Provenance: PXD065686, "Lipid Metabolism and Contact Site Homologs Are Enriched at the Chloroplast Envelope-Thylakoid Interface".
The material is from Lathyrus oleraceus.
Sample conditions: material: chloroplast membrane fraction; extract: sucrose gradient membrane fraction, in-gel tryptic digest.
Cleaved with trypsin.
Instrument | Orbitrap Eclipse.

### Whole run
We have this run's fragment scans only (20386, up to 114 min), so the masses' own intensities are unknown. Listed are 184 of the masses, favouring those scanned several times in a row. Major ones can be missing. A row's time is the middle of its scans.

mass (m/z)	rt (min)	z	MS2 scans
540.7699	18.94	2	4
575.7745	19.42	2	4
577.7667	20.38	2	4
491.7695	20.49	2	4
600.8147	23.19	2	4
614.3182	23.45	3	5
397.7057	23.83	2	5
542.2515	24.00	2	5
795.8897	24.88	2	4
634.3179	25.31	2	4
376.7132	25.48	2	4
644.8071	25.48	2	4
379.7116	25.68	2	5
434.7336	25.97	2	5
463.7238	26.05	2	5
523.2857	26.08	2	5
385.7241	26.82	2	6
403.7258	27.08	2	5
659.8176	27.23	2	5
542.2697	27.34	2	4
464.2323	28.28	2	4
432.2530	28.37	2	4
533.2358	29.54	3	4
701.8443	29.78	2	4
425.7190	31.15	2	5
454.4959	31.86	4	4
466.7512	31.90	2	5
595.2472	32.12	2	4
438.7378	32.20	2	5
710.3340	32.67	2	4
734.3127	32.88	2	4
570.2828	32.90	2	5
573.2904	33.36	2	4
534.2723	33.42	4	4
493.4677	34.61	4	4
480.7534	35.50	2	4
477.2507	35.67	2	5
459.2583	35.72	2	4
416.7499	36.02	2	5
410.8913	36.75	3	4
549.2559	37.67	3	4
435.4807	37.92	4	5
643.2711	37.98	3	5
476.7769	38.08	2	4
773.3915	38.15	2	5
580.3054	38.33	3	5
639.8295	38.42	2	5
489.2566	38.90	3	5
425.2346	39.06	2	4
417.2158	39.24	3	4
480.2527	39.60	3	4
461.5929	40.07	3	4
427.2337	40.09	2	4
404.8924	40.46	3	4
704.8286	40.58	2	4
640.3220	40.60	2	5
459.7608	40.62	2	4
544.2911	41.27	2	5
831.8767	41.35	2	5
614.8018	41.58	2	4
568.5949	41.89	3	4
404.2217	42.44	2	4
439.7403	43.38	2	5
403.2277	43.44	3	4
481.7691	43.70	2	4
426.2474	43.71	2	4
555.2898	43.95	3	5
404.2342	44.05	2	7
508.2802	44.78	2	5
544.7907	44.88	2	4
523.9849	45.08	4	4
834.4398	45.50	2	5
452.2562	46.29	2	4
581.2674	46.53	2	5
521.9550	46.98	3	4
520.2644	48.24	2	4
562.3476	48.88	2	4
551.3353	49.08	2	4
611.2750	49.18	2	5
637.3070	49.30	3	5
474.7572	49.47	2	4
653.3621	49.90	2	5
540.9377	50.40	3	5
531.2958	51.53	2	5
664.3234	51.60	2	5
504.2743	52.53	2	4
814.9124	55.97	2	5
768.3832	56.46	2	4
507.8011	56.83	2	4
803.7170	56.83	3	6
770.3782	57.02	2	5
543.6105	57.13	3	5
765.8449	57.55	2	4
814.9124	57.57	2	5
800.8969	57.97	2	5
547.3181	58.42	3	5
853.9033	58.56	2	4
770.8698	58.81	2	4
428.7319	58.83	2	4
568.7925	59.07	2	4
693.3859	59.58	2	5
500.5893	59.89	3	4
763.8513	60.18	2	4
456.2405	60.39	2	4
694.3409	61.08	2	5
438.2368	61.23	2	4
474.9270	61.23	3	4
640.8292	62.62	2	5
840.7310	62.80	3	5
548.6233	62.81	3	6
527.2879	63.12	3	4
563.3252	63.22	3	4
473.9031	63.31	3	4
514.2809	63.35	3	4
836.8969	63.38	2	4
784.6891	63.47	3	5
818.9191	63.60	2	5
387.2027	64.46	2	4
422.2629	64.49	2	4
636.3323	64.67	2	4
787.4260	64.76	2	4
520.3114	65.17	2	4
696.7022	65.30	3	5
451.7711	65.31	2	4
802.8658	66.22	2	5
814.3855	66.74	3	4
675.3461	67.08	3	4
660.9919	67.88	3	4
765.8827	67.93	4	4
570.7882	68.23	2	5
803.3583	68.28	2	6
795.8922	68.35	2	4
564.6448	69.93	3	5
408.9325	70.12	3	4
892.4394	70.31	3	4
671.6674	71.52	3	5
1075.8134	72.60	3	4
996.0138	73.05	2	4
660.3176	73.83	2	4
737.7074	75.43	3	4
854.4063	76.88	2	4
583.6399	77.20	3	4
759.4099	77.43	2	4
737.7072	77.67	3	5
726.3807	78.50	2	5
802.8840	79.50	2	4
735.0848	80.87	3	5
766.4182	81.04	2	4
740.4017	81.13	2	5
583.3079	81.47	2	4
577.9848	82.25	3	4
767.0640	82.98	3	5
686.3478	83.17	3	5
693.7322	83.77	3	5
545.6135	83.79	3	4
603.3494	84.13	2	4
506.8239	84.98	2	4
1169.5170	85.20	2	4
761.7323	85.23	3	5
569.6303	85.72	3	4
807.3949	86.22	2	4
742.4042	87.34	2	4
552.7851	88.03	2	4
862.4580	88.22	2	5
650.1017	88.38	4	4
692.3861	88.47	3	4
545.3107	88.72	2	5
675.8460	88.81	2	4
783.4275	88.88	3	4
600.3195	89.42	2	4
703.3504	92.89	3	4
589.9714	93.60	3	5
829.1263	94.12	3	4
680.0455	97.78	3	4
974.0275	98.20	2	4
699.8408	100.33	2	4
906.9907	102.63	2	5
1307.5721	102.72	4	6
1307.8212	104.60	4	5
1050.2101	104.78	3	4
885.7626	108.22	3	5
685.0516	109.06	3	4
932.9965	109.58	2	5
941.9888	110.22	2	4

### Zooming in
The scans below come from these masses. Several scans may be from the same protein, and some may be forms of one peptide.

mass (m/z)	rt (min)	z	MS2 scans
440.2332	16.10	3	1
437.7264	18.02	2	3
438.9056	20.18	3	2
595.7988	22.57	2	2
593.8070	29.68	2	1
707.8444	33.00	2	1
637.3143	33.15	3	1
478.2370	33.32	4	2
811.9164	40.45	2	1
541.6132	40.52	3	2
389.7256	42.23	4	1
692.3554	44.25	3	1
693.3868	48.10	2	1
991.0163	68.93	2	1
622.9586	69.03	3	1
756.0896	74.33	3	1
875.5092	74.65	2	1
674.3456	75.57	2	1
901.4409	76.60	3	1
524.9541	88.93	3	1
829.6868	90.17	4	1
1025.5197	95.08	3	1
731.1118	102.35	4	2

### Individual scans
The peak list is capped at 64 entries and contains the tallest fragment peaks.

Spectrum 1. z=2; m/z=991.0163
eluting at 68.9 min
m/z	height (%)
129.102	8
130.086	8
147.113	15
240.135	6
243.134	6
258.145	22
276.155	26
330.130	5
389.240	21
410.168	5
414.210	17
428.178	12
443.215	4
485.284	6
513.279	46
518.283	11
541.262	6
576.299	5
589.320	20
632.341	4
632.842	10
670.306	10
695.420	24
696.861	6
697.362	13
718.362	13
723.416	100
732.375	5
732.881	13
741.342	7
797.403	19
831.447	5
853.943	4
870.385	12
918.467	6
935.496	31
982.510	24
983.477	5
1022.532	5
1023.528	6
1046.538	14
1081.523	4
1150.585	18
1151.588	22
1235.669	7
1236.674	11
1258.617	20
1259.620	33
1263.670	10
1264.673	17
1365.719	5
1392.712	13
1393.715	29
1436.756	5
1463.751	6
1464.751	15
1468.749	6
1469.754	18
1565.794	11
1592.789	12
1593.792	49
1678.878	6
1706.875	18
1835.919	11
Peptide matches:
1. RQEVPIPDSQIEAEIEK - 99%
From: Acetyl-coenzyme A carboxylase carboxyl transferase subunit alpha, chloroplastic (ACCA, Q41008)
Assigned peaks:
129.102,y1-H2O
130.086,y1-NH3
147.113,y1
243.134,internal-IE
258.145,y2-H2O
276.155,y2
330.130,internal-EAE
389.240,y3
414.210,b3
428.178,internal-PDSQ
443.215,internal-IEAE
485.284,a4
513.279,b4
518.283,y4
541.262,internal-PDSQI
589.320,y5
632.341,b11 2+
670.306,internal-PDSQIE
695.420,a6
696.861,b12 2+
718.362,y6
723.416,b6
732.375,b13 2+
831.447,y7
918.467,b8-NH3
935.496,b8
982.510,prec-NH3 2+
1022.532,b9
1023.528,b9 M+1
1046.538,y9
1150.585,b10
1151.588,b10 M+1
1235.669,a11
1258.617,y11
1263.670,b11
1392.712,b12
1463.751,b13
1468.749,y13
1592.789,b14

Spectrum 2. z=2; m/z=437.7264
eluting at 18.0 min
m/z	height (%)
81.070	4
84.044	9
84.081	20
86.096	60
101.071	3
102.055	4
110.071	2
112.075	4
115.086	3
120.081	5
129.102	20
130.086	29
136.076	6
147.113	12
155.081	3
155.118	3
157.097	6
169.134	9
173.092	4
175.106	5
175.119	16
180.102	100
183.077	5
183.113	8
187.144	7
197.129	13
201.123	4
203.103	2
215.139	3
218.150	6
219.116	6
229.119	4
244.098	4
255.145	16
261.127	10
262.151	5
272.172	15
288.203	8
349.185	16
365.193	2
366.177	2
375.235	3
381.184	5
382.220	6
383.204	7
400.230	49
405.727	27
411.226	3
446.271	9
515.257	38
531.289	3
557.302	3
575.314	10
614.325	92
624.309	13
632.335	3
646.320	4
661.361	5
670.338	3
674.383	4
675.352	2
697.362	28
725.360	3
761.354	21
Peptide matches:
1. LM[Oxidation]VDQPR - 99%
From: chlorophyll(ide) b reductase (KIW84_044602, A0A9D5AQL5)
Assigned peaks:
84.044,imm Q-NH3
86.096,imm L/I
101.071,imm Q
175.119,y1
197.129,b2-CH4SO
255.145,y2-NH3
261.127,b2
272.172,y2
349.185,y6-CH4SO 2+
381.184,y6 2+
382.220,y3-H2O
383.204,y3-NH3
400.230,y3
405.727,prec-CH4SO 2+
411.226,b4-CH4SO
515.257,y4
614.325,y5
697.362,y6-CH4SO
761.354,y6

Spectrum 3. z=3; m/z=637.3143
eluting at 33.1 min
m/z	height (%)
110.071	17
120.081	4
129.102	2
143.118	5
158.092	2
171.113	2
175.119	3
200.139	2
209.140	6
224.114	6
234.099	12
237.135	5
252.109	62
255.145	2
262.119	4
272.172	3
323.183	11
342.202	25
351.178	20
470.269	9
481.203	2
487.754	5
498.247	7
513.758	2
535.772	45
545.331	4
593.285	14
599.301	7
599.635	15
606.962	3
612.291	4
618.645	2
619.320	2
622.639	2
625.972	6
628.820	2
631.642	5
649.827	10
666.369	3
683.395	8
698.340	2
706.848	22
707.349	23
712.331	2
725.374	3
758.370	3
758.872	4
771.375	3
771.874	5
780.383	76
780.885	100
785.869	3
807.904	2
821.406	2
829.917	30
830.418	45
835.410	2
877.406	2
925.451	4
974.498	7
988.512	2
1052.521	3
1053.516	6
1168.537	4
Peptide matches:
1. GGHVFNIDGAGSDGRPTPR - 99%
From: chlorophyll(ide) b reductase (KIW84_044602, A0A9D5AQL5)
Assigned peaks:
110.071,imm H
120.081,imm F
158.092,y1-NH3
175.119,y1
209.140,internal-HV-CO
224.114,a3
234.099,b3-H2O
237.135,internal-HV
252.109,b3
255.145,y2-NH3
262.119,internal-FN
272.172,y2
323.183,a4
342.202,y6 2+
351.178,b4
470.269,y4
498.247,b5
535.772,y11 2+
593.285,y12 2+
599.301,y17 3+
599.635,y17 3+ M+1
612.291,b6
631.642,prec-NH3 3+
649.827,y13 2+
666.369,y6-NH3
683.395,y6
698.340,y14-NH3 2+
706.848,y14 2+
707.349,y14 2+ M+1
725.374,b7
771.375,y15-H2O 2+
771.874,y15-NH3 2+
780.383,y15 2+
780.885,y15 2+ M+1
821.406,y16-NH3 2+
829.917,y16 2+
830.418,y16 2+ M+1
925.451,y9-NH3
1052.521,y11-H2O
1053.516,y11-NH3
1168.537,y12-NH3

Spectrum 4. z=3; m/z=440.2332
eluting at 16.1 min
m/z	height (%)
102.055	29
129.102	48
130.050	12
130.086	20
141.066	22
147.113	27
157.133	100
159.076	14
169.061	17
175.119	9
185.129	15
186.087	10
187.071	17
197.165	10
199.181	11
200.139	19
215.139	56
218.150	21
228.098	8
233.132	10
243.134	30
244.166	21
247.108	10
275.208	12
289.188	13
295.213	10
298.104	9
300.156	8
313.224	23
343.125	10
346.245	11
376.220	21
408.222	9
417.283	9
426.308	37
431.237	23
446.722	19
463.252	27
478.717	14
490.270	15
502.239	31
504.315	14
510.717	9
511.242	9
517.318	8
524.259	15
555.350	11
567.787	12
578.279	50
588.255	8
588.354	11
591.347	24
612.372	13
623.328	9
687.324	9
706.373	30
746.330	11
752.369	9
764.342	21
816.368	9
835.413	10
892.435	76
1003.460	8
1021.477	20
Peptide matches:
1. AILEGEDSSAAKK - 95%
From: a variant or close relative of Acetyl-coenzyme A carboxylase carboxyl transferase subunit alpha, chloroplastic (ACCA, Q41008)
Assigned peaks:
102.055,imm E
129.102,y1-H2O
130.086,y1-NH3
141.066,internal-SA-H2O
147.113,y1
157.133,a2
159.076,internal-SA
169.061,internal-EG-H2O
185.129,b2
187.071,internal-EG
200.139,internal-AK
215.139,internal-LE-CO
243.134,internal-LE
275.208,y2
300.156,internal-LEG
346.245,y3
417.283,y4
446.722,y9 2+
502.239,y10-H2O 2+
504.315,y5
511.242,y10 2+
567.787,y11 2+
578.279,b12-NH3 2+
591.347,y6
706.373,y7
835.413,y8
892.435,y9
1003.460,y10-H2O
1021.477,y10

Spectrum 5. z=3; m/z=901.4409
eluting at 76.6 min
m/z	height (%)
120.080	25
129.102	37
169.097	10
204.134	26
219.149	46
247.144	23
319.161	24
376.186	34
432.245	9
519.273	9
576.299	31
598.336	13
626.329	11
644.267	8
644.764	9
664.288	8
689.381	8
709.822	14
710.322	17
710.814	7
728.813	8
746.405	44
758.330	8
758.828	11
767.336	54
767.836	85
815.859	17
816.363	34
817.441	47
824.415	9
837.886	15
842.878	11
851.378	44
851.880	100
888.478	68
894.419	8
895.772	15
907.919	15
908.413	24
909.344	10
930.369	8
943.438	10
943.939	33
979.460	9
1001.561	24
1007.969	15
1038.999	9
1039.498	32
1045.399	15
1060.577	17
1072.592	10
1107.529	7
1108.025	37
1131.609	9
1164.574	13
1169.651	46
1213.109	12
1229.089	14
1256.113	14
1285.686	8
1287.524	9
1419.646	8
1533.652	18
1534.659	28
Peptide matches:
1. FVELHGDREGYDDPAIAAGLGSIDGK - 99%
From: Acetyl-coenzyme A carboxylase carboxyl transferase subunit alpha, chloroplastic (ACCA, Q41008)
Assigned peaks:
120.080,imm F
129.102,y1-H2O
169.097,internal-PA
204.134,y2
219.149,a2
247.144,b2
319.161,y3
376.186,b3
432.245,y4
519.273,y5
576.299,y6
598.336,a5
626.329,b5
689.381,y7
709.822,b12 2+
710.322,b12 2+ M+1
746.405,y8
758.330,b13-H2O 2+
758.828,b13-H2O 2+ M+1
767.336,b13 2+
767.836,b13 2+ M+1
815.859,b14 2+
816.363,b14 2+ M+1
817.441,y9
851.378,b15 2+
888.478,y10
895.772,prec-NH3 3+
907.919,b16 2+
908.413,b16 2+ M+1
943.438,b17 2+
1001.561,y11
1038.999,y21 2+
1072.592,y12
1107.529,y22 2+
1169.651,y13
1533.652,b13
1534.659,b13 M+1

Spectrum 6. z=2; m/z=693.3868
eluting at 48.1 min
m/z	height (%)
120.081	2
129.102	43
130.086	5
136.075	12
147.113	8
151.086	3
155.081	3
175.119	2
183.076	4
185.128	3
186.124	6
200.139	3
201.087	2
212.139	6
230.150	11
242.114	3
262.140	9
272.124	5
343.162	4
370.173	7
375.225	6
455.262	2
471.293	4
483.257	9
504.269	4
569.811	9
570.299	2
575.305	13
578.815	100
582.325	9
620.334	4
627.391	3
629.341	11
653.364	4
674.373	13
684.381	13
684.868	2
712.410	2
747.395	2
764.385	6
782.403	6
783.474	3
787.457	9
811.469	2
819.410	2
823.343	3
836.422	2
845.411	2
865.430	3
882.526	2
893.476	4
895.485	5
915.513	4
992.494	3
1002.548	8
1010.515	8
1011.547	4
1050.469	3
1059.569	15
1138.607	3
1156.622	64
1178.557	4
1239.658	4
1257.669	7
Peptide matches:
1. KTPGSQIVAELDK - 99%
From: Acetyl-coenzyme A carboxylase carboxyl transferase subunit alpha, chloroplastic (ACCA, Q41008)
Assigned peaks:
129.102,y1-H2O
130.086,y1-NH3
147.113,y1
155.081,internal-PG
183.076,internal-AE-H2O
201.087,internal-AE
212.139,b2-H2O
230.150,b2
242.114,internal-PGS
262.140,y2
343.162,internal-TPGS
370.173,internal-PGSQ
375.225,y3
483.257,internal-PGSQI
504.269,y4
569.811,y11-H2O 2+
570.299,y11-NH3 2+
575.305,y5
578.815,y11 2+
582.325,internal-PGSQIV
620.334,b12 2+
629.341,y12 2+
674.373,y6
684.381,prec-H2O 2+
684.868,prec-NH3 2+
783.474,a8
787.457,y7
811.469,b8
915.513,y8
1002.548,y9
1011.547,b10
1059.569,y10
1138.607,y11-H2O
1156.622,y11
1239.658,b12
1257.669,y12

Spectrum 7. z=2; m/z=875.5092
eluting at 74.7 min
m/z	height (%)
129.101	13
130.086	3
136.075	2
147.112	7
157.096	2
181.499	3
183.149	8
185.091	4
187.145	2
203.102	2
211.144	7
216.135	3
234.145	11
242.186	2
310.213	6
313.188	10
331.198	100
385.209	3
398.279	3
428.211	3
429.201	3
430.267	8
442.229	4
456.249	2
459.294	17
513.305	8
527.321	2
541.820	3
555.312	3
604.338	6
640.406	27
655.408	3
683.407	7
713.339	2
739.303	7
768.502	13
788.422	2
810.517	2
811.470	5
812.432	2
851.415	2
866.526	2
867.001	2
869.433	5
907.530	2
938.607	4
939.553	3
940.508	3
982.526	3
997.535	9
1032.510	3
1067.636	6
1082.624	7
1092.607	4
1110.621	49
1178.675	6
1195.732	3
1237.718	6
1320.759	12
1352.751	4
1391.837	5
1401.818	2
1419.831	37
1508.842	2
Peptide matches:
1. KLGVDGIQEGIPLVPSK - 99%
From: Acetyl-coenzyme A carboxylase carboxyl transferase subunit alpha, chloroplastic (ACCA, Q41008)
Assigned peaks:
129.101,y1-H2O
130.086,y1-NH3
147.112,y1
157.096,internal-GV
183.149,internal-IP-CO
185.091,internal-PS
211.144,internal-IP
216.135,y2-H2O
234.145,y2
242.186,b2
310.213,internal-PLV
313.188,y3-H2O
331.198,y3
385.209,internal-LGVD
398.279,b4
430.267,y4
513.305,b5
604.338,b12 2+
640.406,y6
683.407,b7
810.517,y8
811.470,b8
867.001,prec-NH3 2+
939.553,y9
940.508,b9
997.535,b10
1082.624,a11
1092.607,b11-H2O
1110.621,b11
1237.718,y12
1320.759,b13
1352.751,y13
1391.837,a14
1401.818,b14-H2O
1419.831,b14
1508.842,y15

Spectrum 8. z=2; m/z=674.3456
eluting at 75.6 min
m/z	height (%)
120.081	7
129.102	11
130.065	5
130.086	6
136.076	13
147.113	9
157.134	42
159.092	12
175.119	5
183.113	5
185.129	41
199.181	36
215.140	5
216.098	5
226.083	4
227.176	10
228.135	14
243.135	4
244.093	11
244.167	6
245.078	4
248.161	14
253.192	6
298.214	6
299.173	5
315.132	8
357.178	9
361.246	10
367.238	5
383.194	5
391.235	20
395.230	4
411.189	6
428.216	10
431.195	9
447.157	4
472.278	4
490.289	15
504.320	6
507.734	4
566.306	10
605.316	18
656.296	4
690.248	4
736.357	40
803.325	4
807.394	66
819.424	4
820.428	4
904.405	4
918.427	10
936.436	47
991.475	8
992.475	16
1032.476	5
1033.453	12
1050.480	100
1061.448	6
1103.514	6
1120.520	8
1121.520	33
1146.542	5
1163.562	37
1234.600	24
Peptide matches:
1. IAINEAMDELTK - 99%
From: Acetyl-coenzyme A carboxylase carboxyl transferase subunit alpha, chloroplastic (ACCA, Q41008)
Assigned peaks:
129.102,y1-H2O
130.086,y1-NH3
147.113,y1
157.134,a2
185.129,b2
215.140,internal-LT
216.098,internal-NE-CO
226.083,internal-NE-H2O
228.135,internal-IN
243.135,internal-EL
244.093,internal-NE
245.078,internal-DE
248.161,y2
298.214,b3
299.173,internal-AIN
315.132,internal-NEA
357.178,internal-INE
361.246,y3
395.230,b4-NH3
428.216,internal-AINE
447.157,internal-EAMD
472.278,y4-H2O
490.289,y4
605.316,y5
736.357,y6
807.394,y7
918.427,y8-H2O
936.436,y8
1032.476,y9-H2O
1033.453,y9-NH3
1050.480,y9
1146.542,y10-NH3
1163.562,y10
1234.600,y11

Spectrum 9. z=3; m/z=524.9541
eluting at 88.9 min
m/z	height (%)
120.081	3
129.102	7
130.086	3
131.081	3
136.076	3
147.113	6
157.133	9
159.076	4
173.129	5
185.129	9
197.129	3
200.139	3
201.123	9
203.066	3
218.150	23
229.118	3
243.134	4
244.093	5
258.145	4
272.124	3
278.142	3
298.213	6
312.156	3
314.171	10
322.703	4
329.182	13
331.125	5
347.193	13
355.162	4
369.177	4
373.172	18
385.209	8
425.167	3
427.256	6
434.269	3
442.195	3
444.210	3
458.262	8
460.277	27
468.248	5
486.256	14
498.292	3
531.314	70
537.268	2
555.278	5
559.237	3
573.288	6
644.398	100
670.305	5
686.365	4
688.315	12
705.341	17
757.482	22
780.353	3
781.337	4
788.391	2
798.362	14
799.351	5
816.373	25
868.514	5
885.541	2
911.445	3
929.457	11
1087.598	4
Peptide matches:
1. TGVDLSDQILALEAK - 99%
From: Acetyl-coenzyme A carboxylase carboxyl transferase subunit alpha, chloroplastic (ACCA, Q41008)
Assigned peaks:
129.102,y1-H2O
130.086,y1-NH3
131.081,a2
147.113,y1
157.133,internal-LA-CO
159.076,b2
185.129,internal-LA
200.139,y2-H2O
201.123,y2-NH3
203.066,internal-SD
218.150,y2
229.118,internal-DL
243.134,internal-LE
244.093,internal-DQ
258.145,b3
272.124,internal-GVD
298.213,internal-ILA
314.171,internal-ALE
322.703,y6 2+
329.182,y3-H2O
331.125,internal-SDQ
347.193,y3
355.162,b4-H2O
373.172,b4
385.209,internal-GVDL
427.256,internal-LALE
434.269,y8-H2O 2+
444.210,internal-LSDQ
458.262,a5
460.277,y4
468.248,b5-H2O
486.256,b5
531.314,y5
555.278,b6-H2O
573.288,b6
644.398,y6
670.305,b7-H2O
688.315,b7
757.482,y7
798.362,b8-H2O
799.351,b8-NH3
816.373,b8
868.514,y8-NH3
885.541,y8
911.445,b9-H2O
929.457,b9
1087.598,y10

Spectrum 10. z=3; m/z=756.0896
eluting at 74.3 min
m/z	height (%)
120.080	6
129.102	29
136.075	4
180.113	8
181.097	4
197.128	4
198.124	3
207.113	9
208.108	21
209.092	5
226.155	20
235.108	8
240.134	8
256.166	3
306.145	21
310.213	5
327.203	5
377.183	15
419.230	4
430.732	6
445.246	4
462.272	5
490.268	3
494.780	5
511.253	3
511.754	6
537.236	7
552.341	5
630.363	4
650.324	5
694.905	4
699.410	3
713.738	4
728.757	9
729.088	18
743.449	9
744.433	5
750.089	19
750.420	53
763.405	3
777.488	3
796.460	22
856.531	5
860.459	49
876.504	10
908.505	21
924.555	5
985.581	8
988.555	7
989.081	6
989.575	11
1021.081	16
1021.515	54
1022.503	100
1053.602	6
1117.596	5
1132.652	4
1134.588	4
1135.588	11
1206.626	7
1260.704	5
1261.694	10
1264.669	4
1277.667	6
Peptide matches:
1. QPPKPVILEFEKPLINM[Oxidation]EK - 99%
From: Acetyl-coenzyme A carboxylase carboxyl transferase subunit alpha, chloroplastic (ACCA, Q41008)
Assigned peaks:
120.080,imm F
129.102,y1-H2O
197.128,internal-PV
198.124,a2
208.108,b2-H2O
209.092,b2-NH3
226.155,internal-PK
306.145,b3-NH3
310.213,internal-PVI
430.732,y7 2+
494.780,y8 2+
537.236,y4
552.341,internal-PVILE
630.363,b6-NH3
650.324,y5
694.905,b12-H2O 2+
699.410,y6-CH4SO
743.449,b7-NH3
750.089,prec-H2O 3+
750.420,prec-NH3 3+
763.405,y6
796.460,y7-CH4SO
856.531,b8-NH3
860.459,y7
876.504,y15-CH4SO 2+
908.505,y15 2+
924.555,y8-CH4SO
985.581,b9-NH3
988.555,y8
989.081,y17-CH4SO 2+
989.575,y17-CH4SO 2+ M+1
1021.081,y17 2+
1053.602,y9-CH4SO
1117.596,y9
1132.652,b10-NH3
1260.704,b11-H2O
1261.694,b11-NH3
1264.669,y10

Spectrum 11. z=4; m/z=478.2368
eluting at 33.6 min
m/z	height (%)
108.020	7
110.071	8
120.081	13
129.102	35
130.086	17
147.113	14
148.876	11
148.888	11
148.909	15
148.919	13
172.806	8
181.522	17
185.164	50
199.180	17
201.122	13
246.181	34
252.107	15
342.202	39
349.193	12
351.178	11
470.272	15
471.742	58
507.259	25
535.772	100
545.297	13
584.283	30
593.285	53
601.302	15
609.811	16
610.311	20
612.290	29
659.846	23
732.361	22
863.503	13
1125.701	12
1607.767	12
The same neutral mass as scan 3, in a different charge state and at about the same time. Shared peaks include scan 3's b3, b4, b6, y4, y6 2+, y11 2+ and y12 2+.
Peptide matches:
1. GGHVFNIDGAGSDGRPTPR - 99%
From: chlorophyll(ide) b reductase (KIW84_044602, A0A9D5AQL5)
Assigned peaks:
110.071,imm H
120.081,imm F
252.107,b3
342.202,y6 2+
351.178,b4
470.272,y4
471.742,y9 2+
507.259,y10 2+
535.772,y11 2+
584.283,y12-H2O 2+
593.285,y12 2+
612.290,b6

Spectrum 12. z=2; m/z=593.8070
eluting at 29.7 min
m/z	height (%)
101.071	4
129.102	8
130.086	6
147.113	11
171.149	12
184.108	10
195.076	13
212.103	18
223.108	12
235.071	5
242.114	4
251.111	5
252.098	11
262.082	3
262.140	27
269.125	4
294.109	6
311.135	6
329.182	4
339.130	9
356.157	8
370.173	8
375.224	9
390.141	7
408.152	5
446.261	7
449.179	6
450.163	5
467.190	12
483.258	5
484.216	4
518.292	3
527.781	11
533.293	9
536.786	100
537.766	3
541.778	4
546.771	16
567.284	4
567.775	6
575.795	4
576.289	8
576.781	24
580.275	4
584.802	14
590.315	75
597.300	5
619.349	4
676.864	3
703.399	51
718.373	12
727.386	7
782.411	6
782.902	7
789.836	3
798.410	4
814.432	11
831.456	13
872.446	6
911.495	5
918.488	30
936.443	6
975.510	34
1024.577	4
Peptide matches:
1. NPGSQIGSAIDK - 99%
From: Acetyl-coenzyme A carboxylase carboxyl transferase subunit alpha, chloroplastic (ACCA, Q41008)
Assigned peaks:
101.071,imm Q
129.102,y1-H2O
130.086,y1-NH3
147.113,y1
184.108,a2
195.076,b2-NH3
212.103,b2
242.114,internal-PGS
251.111,b3-H2O
252.098,b3-NH3
262.140,y2
269.125,b3
329.182,internal-SQI
339.130,b4-NH3
356.157,b4
370.173,internal-PGSQ
375.224,y3
446.261,y4
467.190,b5-NH3
483.258,internal-PGSQI
484.216,b5
527.781,y11-H2O 2+
533.293,y5
536.786,y11 2+
580.275,b6-NH3
584.802,prec-H2O 2+
590.315,y6
597.300,b6
703.399,y7
814.432,y8-NH3
831.456,y8
918.488,y9
975.510,y10

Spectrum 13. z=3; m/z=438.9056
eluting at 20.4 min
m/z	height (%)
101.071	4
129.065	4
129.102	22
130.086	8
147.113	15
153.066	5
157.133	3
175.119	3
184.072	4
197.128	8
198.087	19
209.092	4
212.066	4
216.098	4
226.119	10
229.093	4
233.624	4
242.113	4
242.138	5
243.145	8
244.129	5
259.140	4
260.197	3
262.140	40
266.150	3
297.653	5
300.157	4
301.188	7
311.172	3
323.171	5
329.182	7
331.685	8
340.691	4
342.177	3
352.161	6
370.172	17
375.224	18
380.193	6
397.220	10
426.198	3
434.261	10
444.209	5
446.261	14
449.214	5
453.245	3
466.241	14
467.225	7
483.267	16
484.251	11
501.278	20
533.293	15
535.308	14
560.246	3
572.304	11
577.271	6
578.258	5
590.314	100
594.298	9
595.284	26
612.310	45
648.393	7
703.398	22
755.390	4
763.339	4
Relative to scan 12, this peptide measures about 128.10 Da heavier. Recurring here: that scan's y1, y2, y3, y4, y5, y6 and y7. Shifted by that mass: that scan's b3 to 397.220 (b4 here), b4 to 484.251 (b5 here), b5 to 612.310 (b6 here).
Peptide matches:
1. KNPGSQIGSAIDK - 99%
From: Acetyl-coenzyme A carboxylase carboxyl transferase subunit alpha, chloroplastic (ACCA, Q41008)
Assigned peaks:
101.071,imm Q
129.102,y1-H2O
130.086,y1-NH3
147.113,y1
198.087,internal-SQ-H2O
216.098,internal-SQ
226.119,b2-NH3
233.624,b5-H2O 2+
242.113,internal-PGS
243.145,b2
244.129,y2-H2O
262.140,y2
297.653,b6-H2O 2+
300.157,internal-AID
311.172,internal-SQI-H2O
323.171,b3-NH3
329.182,internal-SQI
370.172,internal-PGSQ
375.224,y3
380.193,b4-NH3
397.220,b4
446.261,y4
466.241,b5-H2O
467.225,b5-NH3
484.251,b5
533.293,y5
572.304,y6-H2O
590.314,y6
594.298,b6-H2O
595.284,b6-NH3
612.310,b6
703.398,y7
Probable co-eluting peptide: NNLTSSLK (2+), giving b2 229.093, y2 260.197, b3 342.177, y4 434.261, y5 535.308, y6 648.393

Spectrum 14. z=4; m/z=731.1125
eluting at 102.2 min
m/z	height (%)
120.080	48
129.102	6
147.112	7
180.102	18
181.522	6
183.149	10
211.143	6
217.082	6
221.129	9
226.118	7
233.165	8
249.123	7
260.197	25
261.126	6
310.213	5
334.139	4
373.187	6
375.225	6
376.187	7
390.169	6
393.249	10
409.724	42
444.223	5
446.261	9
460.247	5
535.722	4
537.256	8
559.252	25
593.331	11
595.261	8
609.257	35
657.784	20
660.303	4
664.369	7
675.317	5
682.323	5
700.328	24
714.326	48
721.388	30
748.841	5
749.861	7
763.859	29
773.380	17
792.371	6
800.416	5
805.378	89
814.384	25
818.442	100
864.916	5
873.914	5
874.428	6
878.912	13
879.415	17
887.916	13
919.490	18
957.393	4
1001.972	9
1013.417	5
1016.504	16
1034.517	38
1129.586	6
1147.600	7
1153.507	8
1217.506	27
Peptide matches:
1. LM[Oxidation]EYADHHGFPIVTFIDTPGAFADLK - 99%
From: Acetyl-coenzyme A carboxylase carboxyl transferase subunit alpha, chloroplastic (ACCA, Q41008)
Assigned peaks:
120.080,imm F
129.102,y1-H2O
147.112,y1
183.149,internal-PI-CO
211.143,internal-PI
217.082,internal-DT
221.129,internal-TF-CO
226.118,internal-PGA
249.123,internal-TF
260.197,y2
261.126,b2
310.213,internal-PIV
334.139,internal-FAD
373.187,internal-PGAF
375.225,y3
376.187,internal-FID
390.169,b3
409.724,y8 2+
444.223,internal-PGAFA
446.261,y4
460.247,y9 2+
535.722,b9 2+
559.252,internal-PGAFAD
593.331,y5
609.257,b10 2+
657.784,b11 2+
664.369,y6
714.326,b12 2+
721.388,y7
763.859,b13 2+
805.378,b14-H2O 2+
814.384,b14 2+
818.442,y8
878.912,b15-H2O 2+
879.415,b15-H2O 2+ M+1
887.916,b15 2+
919.490,y9
1001.972,b17 2+
1013.417,b8
1016.504,y10-H2O
1034.517,y10
1129.586,y11-H2O
1147.600,y11
1153.507,b10-CH4SO
1217.506,b10

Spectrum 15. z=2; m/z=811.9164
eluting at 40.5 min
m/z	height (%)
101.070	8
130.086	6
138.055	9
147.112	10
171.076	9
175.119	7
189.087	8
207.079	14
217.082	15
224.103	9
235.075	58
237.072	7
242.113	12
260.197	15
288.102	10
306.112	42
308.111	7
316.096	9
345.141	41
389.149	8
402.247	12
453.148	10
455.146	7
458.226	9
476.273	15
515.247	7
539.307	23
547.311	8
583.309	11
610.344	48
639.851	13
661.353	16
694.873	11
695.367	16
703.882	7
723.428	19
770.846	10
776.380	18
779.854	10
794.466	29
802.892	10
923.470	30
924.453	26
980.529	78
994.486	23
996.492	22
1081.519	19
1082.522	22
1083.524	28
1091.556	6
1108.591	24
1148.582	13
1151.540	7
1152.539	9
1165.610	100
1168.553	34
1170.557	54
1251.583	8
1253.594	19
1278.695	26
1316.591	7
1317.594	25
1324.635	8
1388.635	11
Peptide matches:
1. SEQLGQGEAIAHNLR - 99%
From: Acetyl-coenzyme A carboxylase carboxyl transferase subunit alpha, chloroplastic (ACCA, Q41008)
Assigned peaks:
101.070,imm Q
175.119,y1
189.087,a2
217.082,b2
345.141,b3
402.247,y3
458.226,b4
515.247,b5
539.307,y4
583.309,y11 2+
610.344,y5
639.851,y12 2+
694.873,y13-H2O 2+
695.367,y13-NH3 2+
703.882,y13 2+
723.428,y6
794.466,y7
980.529,y9
1091.556,y10-NH3
1108.591,y10
1148.582,y11-NH3
1165.610,y11
1278.695,y12
Probable co-eluting peptide: M[Oxidation]SAM[Oxidation]SSAFDNASELK (2+), giving y1 147.112, b2 235.075, y2 260.197, b3 306.112, b4 453.148, y4 476.273, y5 547.311, y6 661.353, y7 776.380, y9 994.486, y10 1081.519, y11 1168.553

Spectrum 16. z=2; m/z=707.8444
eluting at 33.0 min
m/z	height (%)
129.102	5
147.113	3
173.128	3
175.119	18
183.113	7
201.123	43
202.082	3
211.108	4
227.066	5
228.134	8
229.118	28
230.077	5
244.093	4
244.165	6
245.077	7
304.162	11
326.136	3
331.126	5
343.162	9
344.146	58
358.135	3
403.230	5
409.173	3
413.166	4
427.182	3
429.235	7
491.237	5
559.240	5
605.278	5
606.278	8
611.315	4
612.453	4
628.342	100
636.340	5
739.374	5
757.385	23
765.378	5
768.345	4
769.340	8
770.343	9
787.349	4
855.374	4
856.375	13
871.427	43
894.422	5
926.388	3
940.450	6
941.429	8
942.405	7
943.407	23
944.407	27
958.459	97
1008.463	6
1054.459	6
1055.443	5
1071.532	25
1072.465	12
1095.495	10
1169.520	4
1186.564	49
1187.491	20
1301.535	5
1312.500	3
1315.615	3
Peptide matches:
1. VEDLSNEPQVER - 99%
From: ACT domain-containing protein (KIW84_071645, A0A9D4ZTD7)
Assigned peaks:
175.119,y1
201.123,a2
202.082,internal-SN
211.108,b2-H2O
227.066,internal-ED-H2O
228.134,internal-QV
229.118,b2
244.093,internal-NE
245.077,internal-ED
304.162,y2
326.136,b3-H2O
331.126,internal-SNE
344.146,b3
403.230,y3
611.315,y5-NH3
628.342,y5
739.374,y6-H2O
757.385,y6
769.340,b7-H2O
787.349,b7
871.427,y7
940.450,y8-H2O
941.429,y8-NH3
958.459,y8
1186.564,y10
1315.615,y11

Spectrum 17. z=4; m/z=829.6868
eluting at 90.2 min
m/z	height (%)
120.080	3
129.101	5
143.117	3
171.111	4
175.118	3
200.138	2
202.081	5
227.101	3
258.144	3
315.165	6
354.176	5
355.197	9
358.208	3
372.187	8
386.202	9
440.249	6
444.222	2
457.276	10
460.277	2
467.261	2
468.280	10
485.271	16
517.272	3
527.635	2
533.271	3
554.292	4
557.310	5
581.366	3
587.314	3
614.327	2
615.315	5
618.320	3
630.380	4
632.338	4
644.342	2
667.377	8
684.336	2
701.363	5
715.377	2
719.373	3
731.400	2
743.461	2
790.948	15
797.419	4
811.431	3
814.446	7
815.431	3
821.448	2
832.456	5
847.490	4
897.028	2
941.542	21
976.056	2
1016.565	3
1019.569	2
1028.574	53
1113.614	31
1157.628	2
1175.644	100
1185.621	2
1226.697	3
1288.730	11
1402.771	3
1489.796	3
Peptide matches:
1. LKNSIFEDEDSSSAVLPEKIPGSEIAVEIAK - 90%
From: Acetyl-coenzyme A carboxylase carboxyl transferase subunit alpha, chloroplastic (ACCA, Q41008)
Assigned peaks:
120.080,imm F
129.101,y1-H2O
200.138,y2-H2O
315.165,internal-NSI
355.197,internal-PEK
460.277,y4
468.280,internal-LPEK
527.635,y15 3+
557.310,y11 2+
630.380,y6
743.461,y7
790.948,y15 2+
814.446,b7-H2O
815.431,b7-NH3
832.456,b7
847.490,y16 2+
897.028,y17 2+
976.056,y19 2+
1016.565,y10
1019.569,y20 2+
1113.614,y11
1226.697,y12
Probable co-eluting peptide: VASNIFSIPLTNVER (2+), giving b2 171.111, y1 175.118, b3 258.144, b4 372.187, b5 485.271, y4 517.272, y5 618.320, b6 632.338, b7 719.373, y6 731.400, y8 941.542, y9 1028.574, y10 1175.644, y11 1288.730, y12 1402.771, y13 1489.796

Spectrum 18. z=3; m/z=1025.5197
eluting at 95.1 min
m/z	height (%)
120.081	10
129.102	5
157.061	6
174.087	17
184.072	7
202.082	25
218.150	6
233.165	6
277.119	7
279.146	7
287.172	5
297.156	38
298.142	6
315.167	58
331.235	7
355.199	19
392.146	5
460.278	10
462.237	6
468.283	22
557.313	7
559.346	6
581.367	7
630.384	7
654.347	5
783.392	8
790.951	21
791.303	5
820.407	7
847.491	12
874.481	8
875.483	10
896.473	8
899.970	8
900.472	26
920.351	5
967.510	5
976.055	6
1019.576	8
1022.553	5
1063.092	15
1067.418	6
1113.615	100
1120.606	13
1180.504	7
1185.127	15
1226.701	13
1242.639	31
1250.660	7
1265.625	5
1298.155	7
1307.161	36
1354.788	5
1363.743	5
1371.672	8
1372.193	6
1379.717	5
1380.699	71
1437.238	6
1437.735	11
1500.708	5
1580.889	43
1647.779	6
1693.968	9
Relative to scan 17, the neutral mass is about 241.18 Da lighter. Shared peaks include scan 17's y6, y11, y11 2+, y12, y15 2+, y16 2+, y19 2+ and y20 2+.
Peptide matches:
1. NSIFEDEDSSSAVLPEKIPGSEIAVEIAK - 99%
From: Acetyl-coenzyme A carboxylase carboxyl transferase subunit alpha, chloroplastic (ACCA, Q41008)
Assigned peaks:
120.081,imm F
129.102,y1-H2O
174.087,a2
184.072,b2-H2O
202.082,b2
218.150,y2
277.119,internal-FE
287.172,a3
297.156,b3-H2O
298.142,b3-NH3
315.167,b3
331.235,y3
355.199,internal-PEK
392.146,internal-FED
460.278,y4
462.237,b4
468.283,internal-LPEK
557.313,y11 2+
559.346,y5
630.384,y6
790.951,y15 2+
847.491,y16 2+
976.055,y19 2+
1019.576,y20 2+
1063.092,y21 2+
1113.615,y11
1120.606,y22 2+
1185.127,y23 2+
1226.701,y12
1242.639,y24 2+
1298.155,y25-H2O 2+
1307.161,y25 2+
1354.788,y13
1372.193,y26-NH3 2+
1380.699,y26 2+
1437.238,y27 2+
1437.735,y27 2+ M+1
1580.889,y15
1693.968,y16

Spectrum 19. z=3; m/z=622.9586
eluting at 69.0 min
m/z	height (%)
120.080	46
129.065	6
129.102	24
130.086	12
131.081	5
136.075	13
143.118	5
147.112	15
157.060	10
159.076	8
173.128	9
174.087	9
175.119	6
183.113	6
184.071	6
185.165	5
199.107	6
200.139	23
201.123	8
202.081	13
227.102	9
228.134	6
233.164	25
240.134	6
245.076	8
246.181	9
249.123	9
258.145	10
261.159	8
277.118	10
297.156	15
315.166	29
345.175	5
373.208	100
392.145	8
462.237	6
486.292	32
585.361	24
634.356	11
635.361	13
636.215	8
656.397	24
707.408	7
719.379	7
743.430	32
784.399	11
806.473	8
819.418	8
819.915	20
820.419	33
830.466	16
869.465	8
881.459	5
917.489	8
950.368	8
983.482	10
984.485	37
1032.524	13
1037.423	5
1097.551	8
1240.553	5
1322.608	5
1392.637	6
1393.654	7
Against scan 18, this peptide measures about 1207.68 Da lighter. The peaks in common include that scan's b2, b3 and b4. Moved by the same mass: scan 18's y15 to 373.208 (y3 here), y16 to 486.292 (y4 here).
Peptide matches:
1. NSIFEDEDSSSAVLPEK - 99%
From: Acetyl-coenzyme A carboxylase carboxyl transferase subunit alpha, chloroplastic (ACCA, Q41008)
Assigned peaks:
120.080,imm F
129.102,y1-H2O
130.086,y1-NH3
131.081,internal-SA-CO
147.112,y1
159.076,internal-SA
173.128,internal-SI-CO
174.087,a2
183.113,internal-SI-H2O
184.071,b2-H2O
199.107,internal-PE-CO
201.123,internal-SI
202.081,b2
227.102,internal-PE
233.164,internal-IF-CO
245.076,internal-ED
249.123,internal-FE-CO
258.145,y2-H2O
261.159,internal-IF
277.118,internal-FE
297.156,b3-H2O
315.166,b3
345.175,internal-SSAV
373.208,y3
392.145,internal-FED
462.237,b4
486.292,y4
585.361,y5
656.397,y6
743.430,y7
830.466,y8
917.489,y9
950.368,b8
1032.524,y10
1037.423,b9

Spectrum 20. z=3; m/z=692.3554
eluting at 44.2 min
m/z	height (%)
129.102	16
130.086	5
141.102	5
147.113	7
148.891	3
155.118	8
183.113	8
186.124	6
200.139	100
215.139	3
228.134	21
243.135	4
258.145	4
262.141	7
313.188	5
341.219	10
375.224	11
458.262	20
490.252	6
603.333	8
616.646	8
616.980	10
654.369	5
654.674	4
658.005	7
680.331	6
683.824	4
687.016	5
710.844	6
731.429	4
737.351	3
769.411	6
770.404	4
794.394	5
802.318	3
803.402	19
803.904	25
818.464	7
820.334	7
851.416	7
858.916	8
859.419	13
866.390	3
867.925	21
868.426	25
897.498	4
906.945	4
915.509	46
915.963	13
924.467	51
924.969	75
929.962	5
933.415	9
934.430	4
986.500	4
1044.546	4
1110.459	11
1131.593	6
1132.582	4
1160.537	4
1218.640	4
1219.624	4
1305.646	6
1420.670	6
Peptide matches:
1. NILEGKDSSSEPSKLDLDK - 99%
From: Acetyl-coenzyme A carboxylase carboxyl transferase subunit alpha, chloroplastic (ACCA, Q41008)
Assigned peaks:
129.102,y1-H2O
130.086,y1-NH3
147.113,y1
186.124,internal-GK
200.139,a2
215.139,internal-LE-CO
228.134,b2
243.135,internal-LE
262.141,y2
313.188,internal-PSK
341.219,b3
375.224,y3
458.262,y8 2+
490.252,y4
603.333,y5
616.646,y17 3+
616.980,y17 3+ M+1
710.844,y13 2+
731.429,y6
770.404,b7
794.394,y15-H2O 2+
803.402,y15 2+
803.904,y15 2+ M+1
818.464,y7
858.916,y16-H2O 2+
859.419,y16-NH3 2+
867.925,y16 2+
868.426,y16 2+ M+1
897.498,y8-H2O
915.509,y8
915.963,y17-NH3 2+
924.467,y17 2+
924.969,y17 2+ M+1
1044.546,y9
1131.593,y10
1160.537,b11
1305.646,y12
1420.670,y13

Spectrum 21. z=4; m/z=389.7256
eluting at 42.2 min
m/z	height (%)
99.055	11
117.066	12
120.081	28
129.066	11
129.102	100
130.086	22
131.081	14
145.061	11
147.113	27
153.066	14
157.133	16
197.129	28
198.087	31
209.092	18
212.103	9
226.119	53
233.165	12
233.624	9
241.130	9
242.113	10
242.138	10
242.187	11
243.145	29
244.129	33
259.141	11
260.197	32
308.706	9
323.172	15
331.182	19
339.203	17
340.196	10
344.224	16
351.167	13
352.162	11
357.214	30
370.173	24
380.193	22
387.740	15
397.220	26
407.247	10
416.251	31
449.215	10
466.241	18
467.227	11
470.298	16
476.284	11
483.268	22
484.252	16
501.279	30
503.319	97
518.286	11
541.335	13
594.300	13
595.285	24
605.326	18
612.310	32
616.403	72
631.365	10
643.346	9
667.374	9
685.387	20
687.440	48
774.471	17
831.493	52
Relative to scan 13, this peptide measures about 241.18 Da heavier. Recurring here: scan 13's b2, b4, b5, b6 and y1. Shifted by that mass: that scan's y2 to 503.319 (y4 here), y3 to 616.403 (y5 here), y4 to 687.440 (y6 here), y5 to 774.471 (y7 here), y6 to 831.493 (y8 here).
Peptide matches:
1. KNPGSQIGSAIDKLK - 99%
From: Acetyl-coenzyme A carboxylase carboxyl transferase subunit alpha, chloroplastic (ACCA, Q41008)
Assigned peaks:
117.066,internal-GS-CO
129.102,y1-H2O
130.086,y1-NH3
145.061,internal-GS
147.113,y1
212.103,internal-NP
226.119,b2-NH3
233.624,b5-H2O 2+
242.113,internal-PGS
242.187,y2-H2O
243.145,b2
244.129,internal-DK
260.197,y2
308.706,y5 2+
323.172,b3-NH3
340.196,b3
344.224,y6 2+
357.214,internal-IDK
370.173,internal-PGSQ
380.193,b4-NH3
387.740,y7 2+
397.220,b4
407.247,y8-H2O 2+
416.251,y8 2+
466.241,b5-H2O
467.227,b5-NH3
470.298,internal-IDKL
484.252,b5
503.319,y4
518.286,b11-H2O 2+
594.300,b6-H2O
595.285,b6-NH3
612.310,b6
616.403,y5
687.440,y6
774.471,y7
831.493,y8

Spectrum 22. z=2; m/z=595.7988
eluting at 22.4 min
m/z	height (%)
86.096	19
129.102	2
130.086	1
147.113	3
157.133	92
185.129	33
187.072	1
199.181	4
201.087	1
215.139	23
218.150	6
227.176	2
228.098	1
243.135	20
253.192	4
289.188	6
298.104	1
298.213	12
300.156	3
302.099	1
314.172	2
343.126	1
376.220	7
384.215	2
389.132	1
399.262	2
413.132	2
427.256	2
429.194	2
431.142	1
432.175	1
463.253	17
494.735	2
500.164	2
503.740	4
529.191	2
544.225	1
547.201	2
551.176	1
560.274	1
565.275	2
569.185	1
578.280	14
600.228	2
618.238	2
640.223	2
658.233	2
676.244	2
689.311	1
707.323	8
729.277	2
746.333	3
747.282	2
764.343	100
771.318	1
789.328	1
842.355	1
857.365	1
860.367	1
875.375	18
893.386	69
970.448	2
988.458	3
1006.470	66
Against scan 4, this peptide measures about 128.09 Da lighter. Recurring here: that scan's b2 and y1. Moved by the same mass: scan 4's y3 to 218.150 (y2 here), y4 to 289.188 (y3 here), y5 to 376.220 (y4 here), y6 to 463.253 (y5 here), y7 to 578.280 (y6 here).
Peptide matches:
1. AILEGEDSSAAK - 99%
From: a variant or close relative of Acetyl-coenzyme A carboxylase carboxyl transferase subunit alpha, chloroplastic (ACCA, Q41008)
Assigned peaks:
86.096,imm L/I
129.102,y1-H2O
130.086,y1-NH3
147.113,y1
157.133,a2
185.129,b2
187.072,internal-EG
199.181,internal-IL-CO
215.139,internal-LE-CO
218.150,y2
227.176,internal-IL
243.135,internal-LE
289.188,y3
298.213,b3
300.156,internal-LEG
302.099,internal-GED
376.220,y4
389.132,internal-GEDS
399.262,a4
427.256,b4
431.142,internal-EGED
463.253,y5
494.735,y10-H2O 2+
503.740,y10 2+
578.280,y6
689.311,y7-H2O
707.323,y7
746.333,y8-H2O
764.343,y8
875.375,y9-H2O
893.386,y9
988.458,y10-H2O
1006.470,y10

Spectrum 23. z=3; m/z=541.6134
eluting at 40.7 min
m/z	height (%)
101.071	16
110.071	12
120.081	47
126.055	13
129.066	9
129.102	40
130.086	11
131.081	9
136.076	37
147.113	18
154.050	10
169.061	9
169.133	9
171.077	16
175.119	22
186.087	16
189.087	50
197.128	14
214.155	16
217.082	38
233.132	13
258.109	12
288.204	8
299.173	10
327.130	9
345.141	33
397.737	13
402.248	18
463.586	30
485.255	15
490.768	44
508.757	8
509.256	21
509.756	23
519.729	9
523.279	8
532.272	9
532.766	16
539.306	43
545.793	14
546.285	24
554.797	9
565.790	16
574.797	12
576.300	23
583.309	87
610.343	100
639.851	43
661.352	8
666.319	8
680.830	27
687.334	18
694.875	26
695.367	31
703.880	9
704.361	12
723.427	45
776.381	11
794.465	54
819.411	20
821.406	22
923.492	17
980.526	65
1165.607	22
Same neutral mass as scan 15, in a different charge state and at about the same time. Recurring here: scan 15's y5, y6, y7, y9, y11, y11 2+, y12 2+ and y13 2+.
Peptide matches:
1. SEQLGQGEAIAHNLR - 99%
From: Acetyl-coenzyme A carboxylase carboxyl transferase subunit alpha, chloroplastic (ACCA, Q41008)
Assigned peaks:
101.071,imm Q
110.071,imm H
175.119,y1
186.087,internal-GQ
189.087,a2
217.082,b2
258.109,internal-EQ
288.204,y2
299.173,internal-QLG
327.130,b3-H2O
345.141,b3
397.737,y7 2+
402.248,y3
490.768,y9 2+
539.306,y4
545.793,y10-H2O 2+
546.285,y10-NH3 2+
554.797,y10 2+
574.797,y11-NH3 2+
583.309,y11 2+
610.343,y5
639.851,y12 2+
694.875,y13-H2O 2+
695.367,y13-NH3 2+
703.880,y13 2+
723.427,y6
794.465,y7
980.526,y9
1165.607,y11

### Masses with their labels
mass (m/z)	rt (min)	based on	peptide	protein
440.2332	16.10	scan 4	AILEGEDSSAAKK	a variant or close relative of ACCA
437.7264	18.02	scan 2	LM[Oxidation]VDQPR	chlorophyll(ide) b reductase (A0A9D5AQL5)
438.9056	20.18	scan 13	KNPGSQIGSAIDK	ACCA
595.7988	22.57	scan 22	AILEGEDSSAAK	a variant or close relative of ACCA
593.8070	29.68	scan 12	NPGSQIGSAIDK	ACCA
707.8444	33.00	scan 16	VEDLSNEPQVER	ACT domain-containing protein (A0A9D4ZTD7)
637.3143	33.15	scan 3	GGHVFNIDGAGSDGRPTPR	chlorophyll(ide) b reductase (A0A9D5AQL5)
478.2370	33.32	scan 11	GGHVFNIDGAGSDGRPTPR	chlorophyll(ide) b reductase (A0A9D5AQL5)
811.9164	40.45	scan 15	SEQLGQGEAIAHNLR	ACCA
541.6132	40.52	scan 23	SEQLGQGEAIAHNLR	ACCA
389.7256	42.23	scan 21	KNPGSQIGSAIDKLK	ACCA
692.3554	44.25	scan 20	NILEGKDSSSEPSKLDLDK	ACCA
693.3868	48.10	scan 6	KTPGSQIVAELDK	ACCA
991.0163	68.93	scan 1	RQEVPIPDSQIEAEIEK	ACCA
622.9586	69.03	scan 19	NSIFEDEDSSSAVLPEK	ACCA
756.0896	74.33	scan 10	QPPKPVILEFEKPLINM[Oxidation]EK	ACCA
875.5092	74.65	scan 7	KLGVDGIQEGIPLVPSK	ACCA
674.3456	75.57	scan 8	IAINEAMDELTK	ACCA
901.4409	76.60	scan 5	FVELHGDREGYDDPAIAAGLGSIDGK	ACCA
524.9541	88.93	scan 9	TGVDLSDQILALEAK	ACCA
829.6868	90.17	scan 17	LKNSIFEDEDSSSAVLPEKIPGSEIAVEIAK	ACCA
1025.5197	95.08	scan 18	NSIFEDEDSSSAVLPEKIPGSEIAVEIAK	ACCA
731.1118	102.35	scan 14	LM[Oxidation]EYADHHGFPIVTFIDTPGAFADLK	ACCA

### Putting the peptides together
- Scans 1, 4, 5, 6, 7, 8, 9, 10, 12, 13, 14, 15, 17, 18, 19, 20, 21, 22 and 23: 18 peptides of Acetyl-coenzyme A carboxylase carboxyl transferase subunit alpha, chloroplastic (ACCA, Q41008) or of its close relatives.
- Scans 2, 3 and 11: 2 peptides of chlorophyll(ide) b reductase (KIW84_044602, A0A9D5AQL5). These scans cover residues 211-236 of its 355 residues.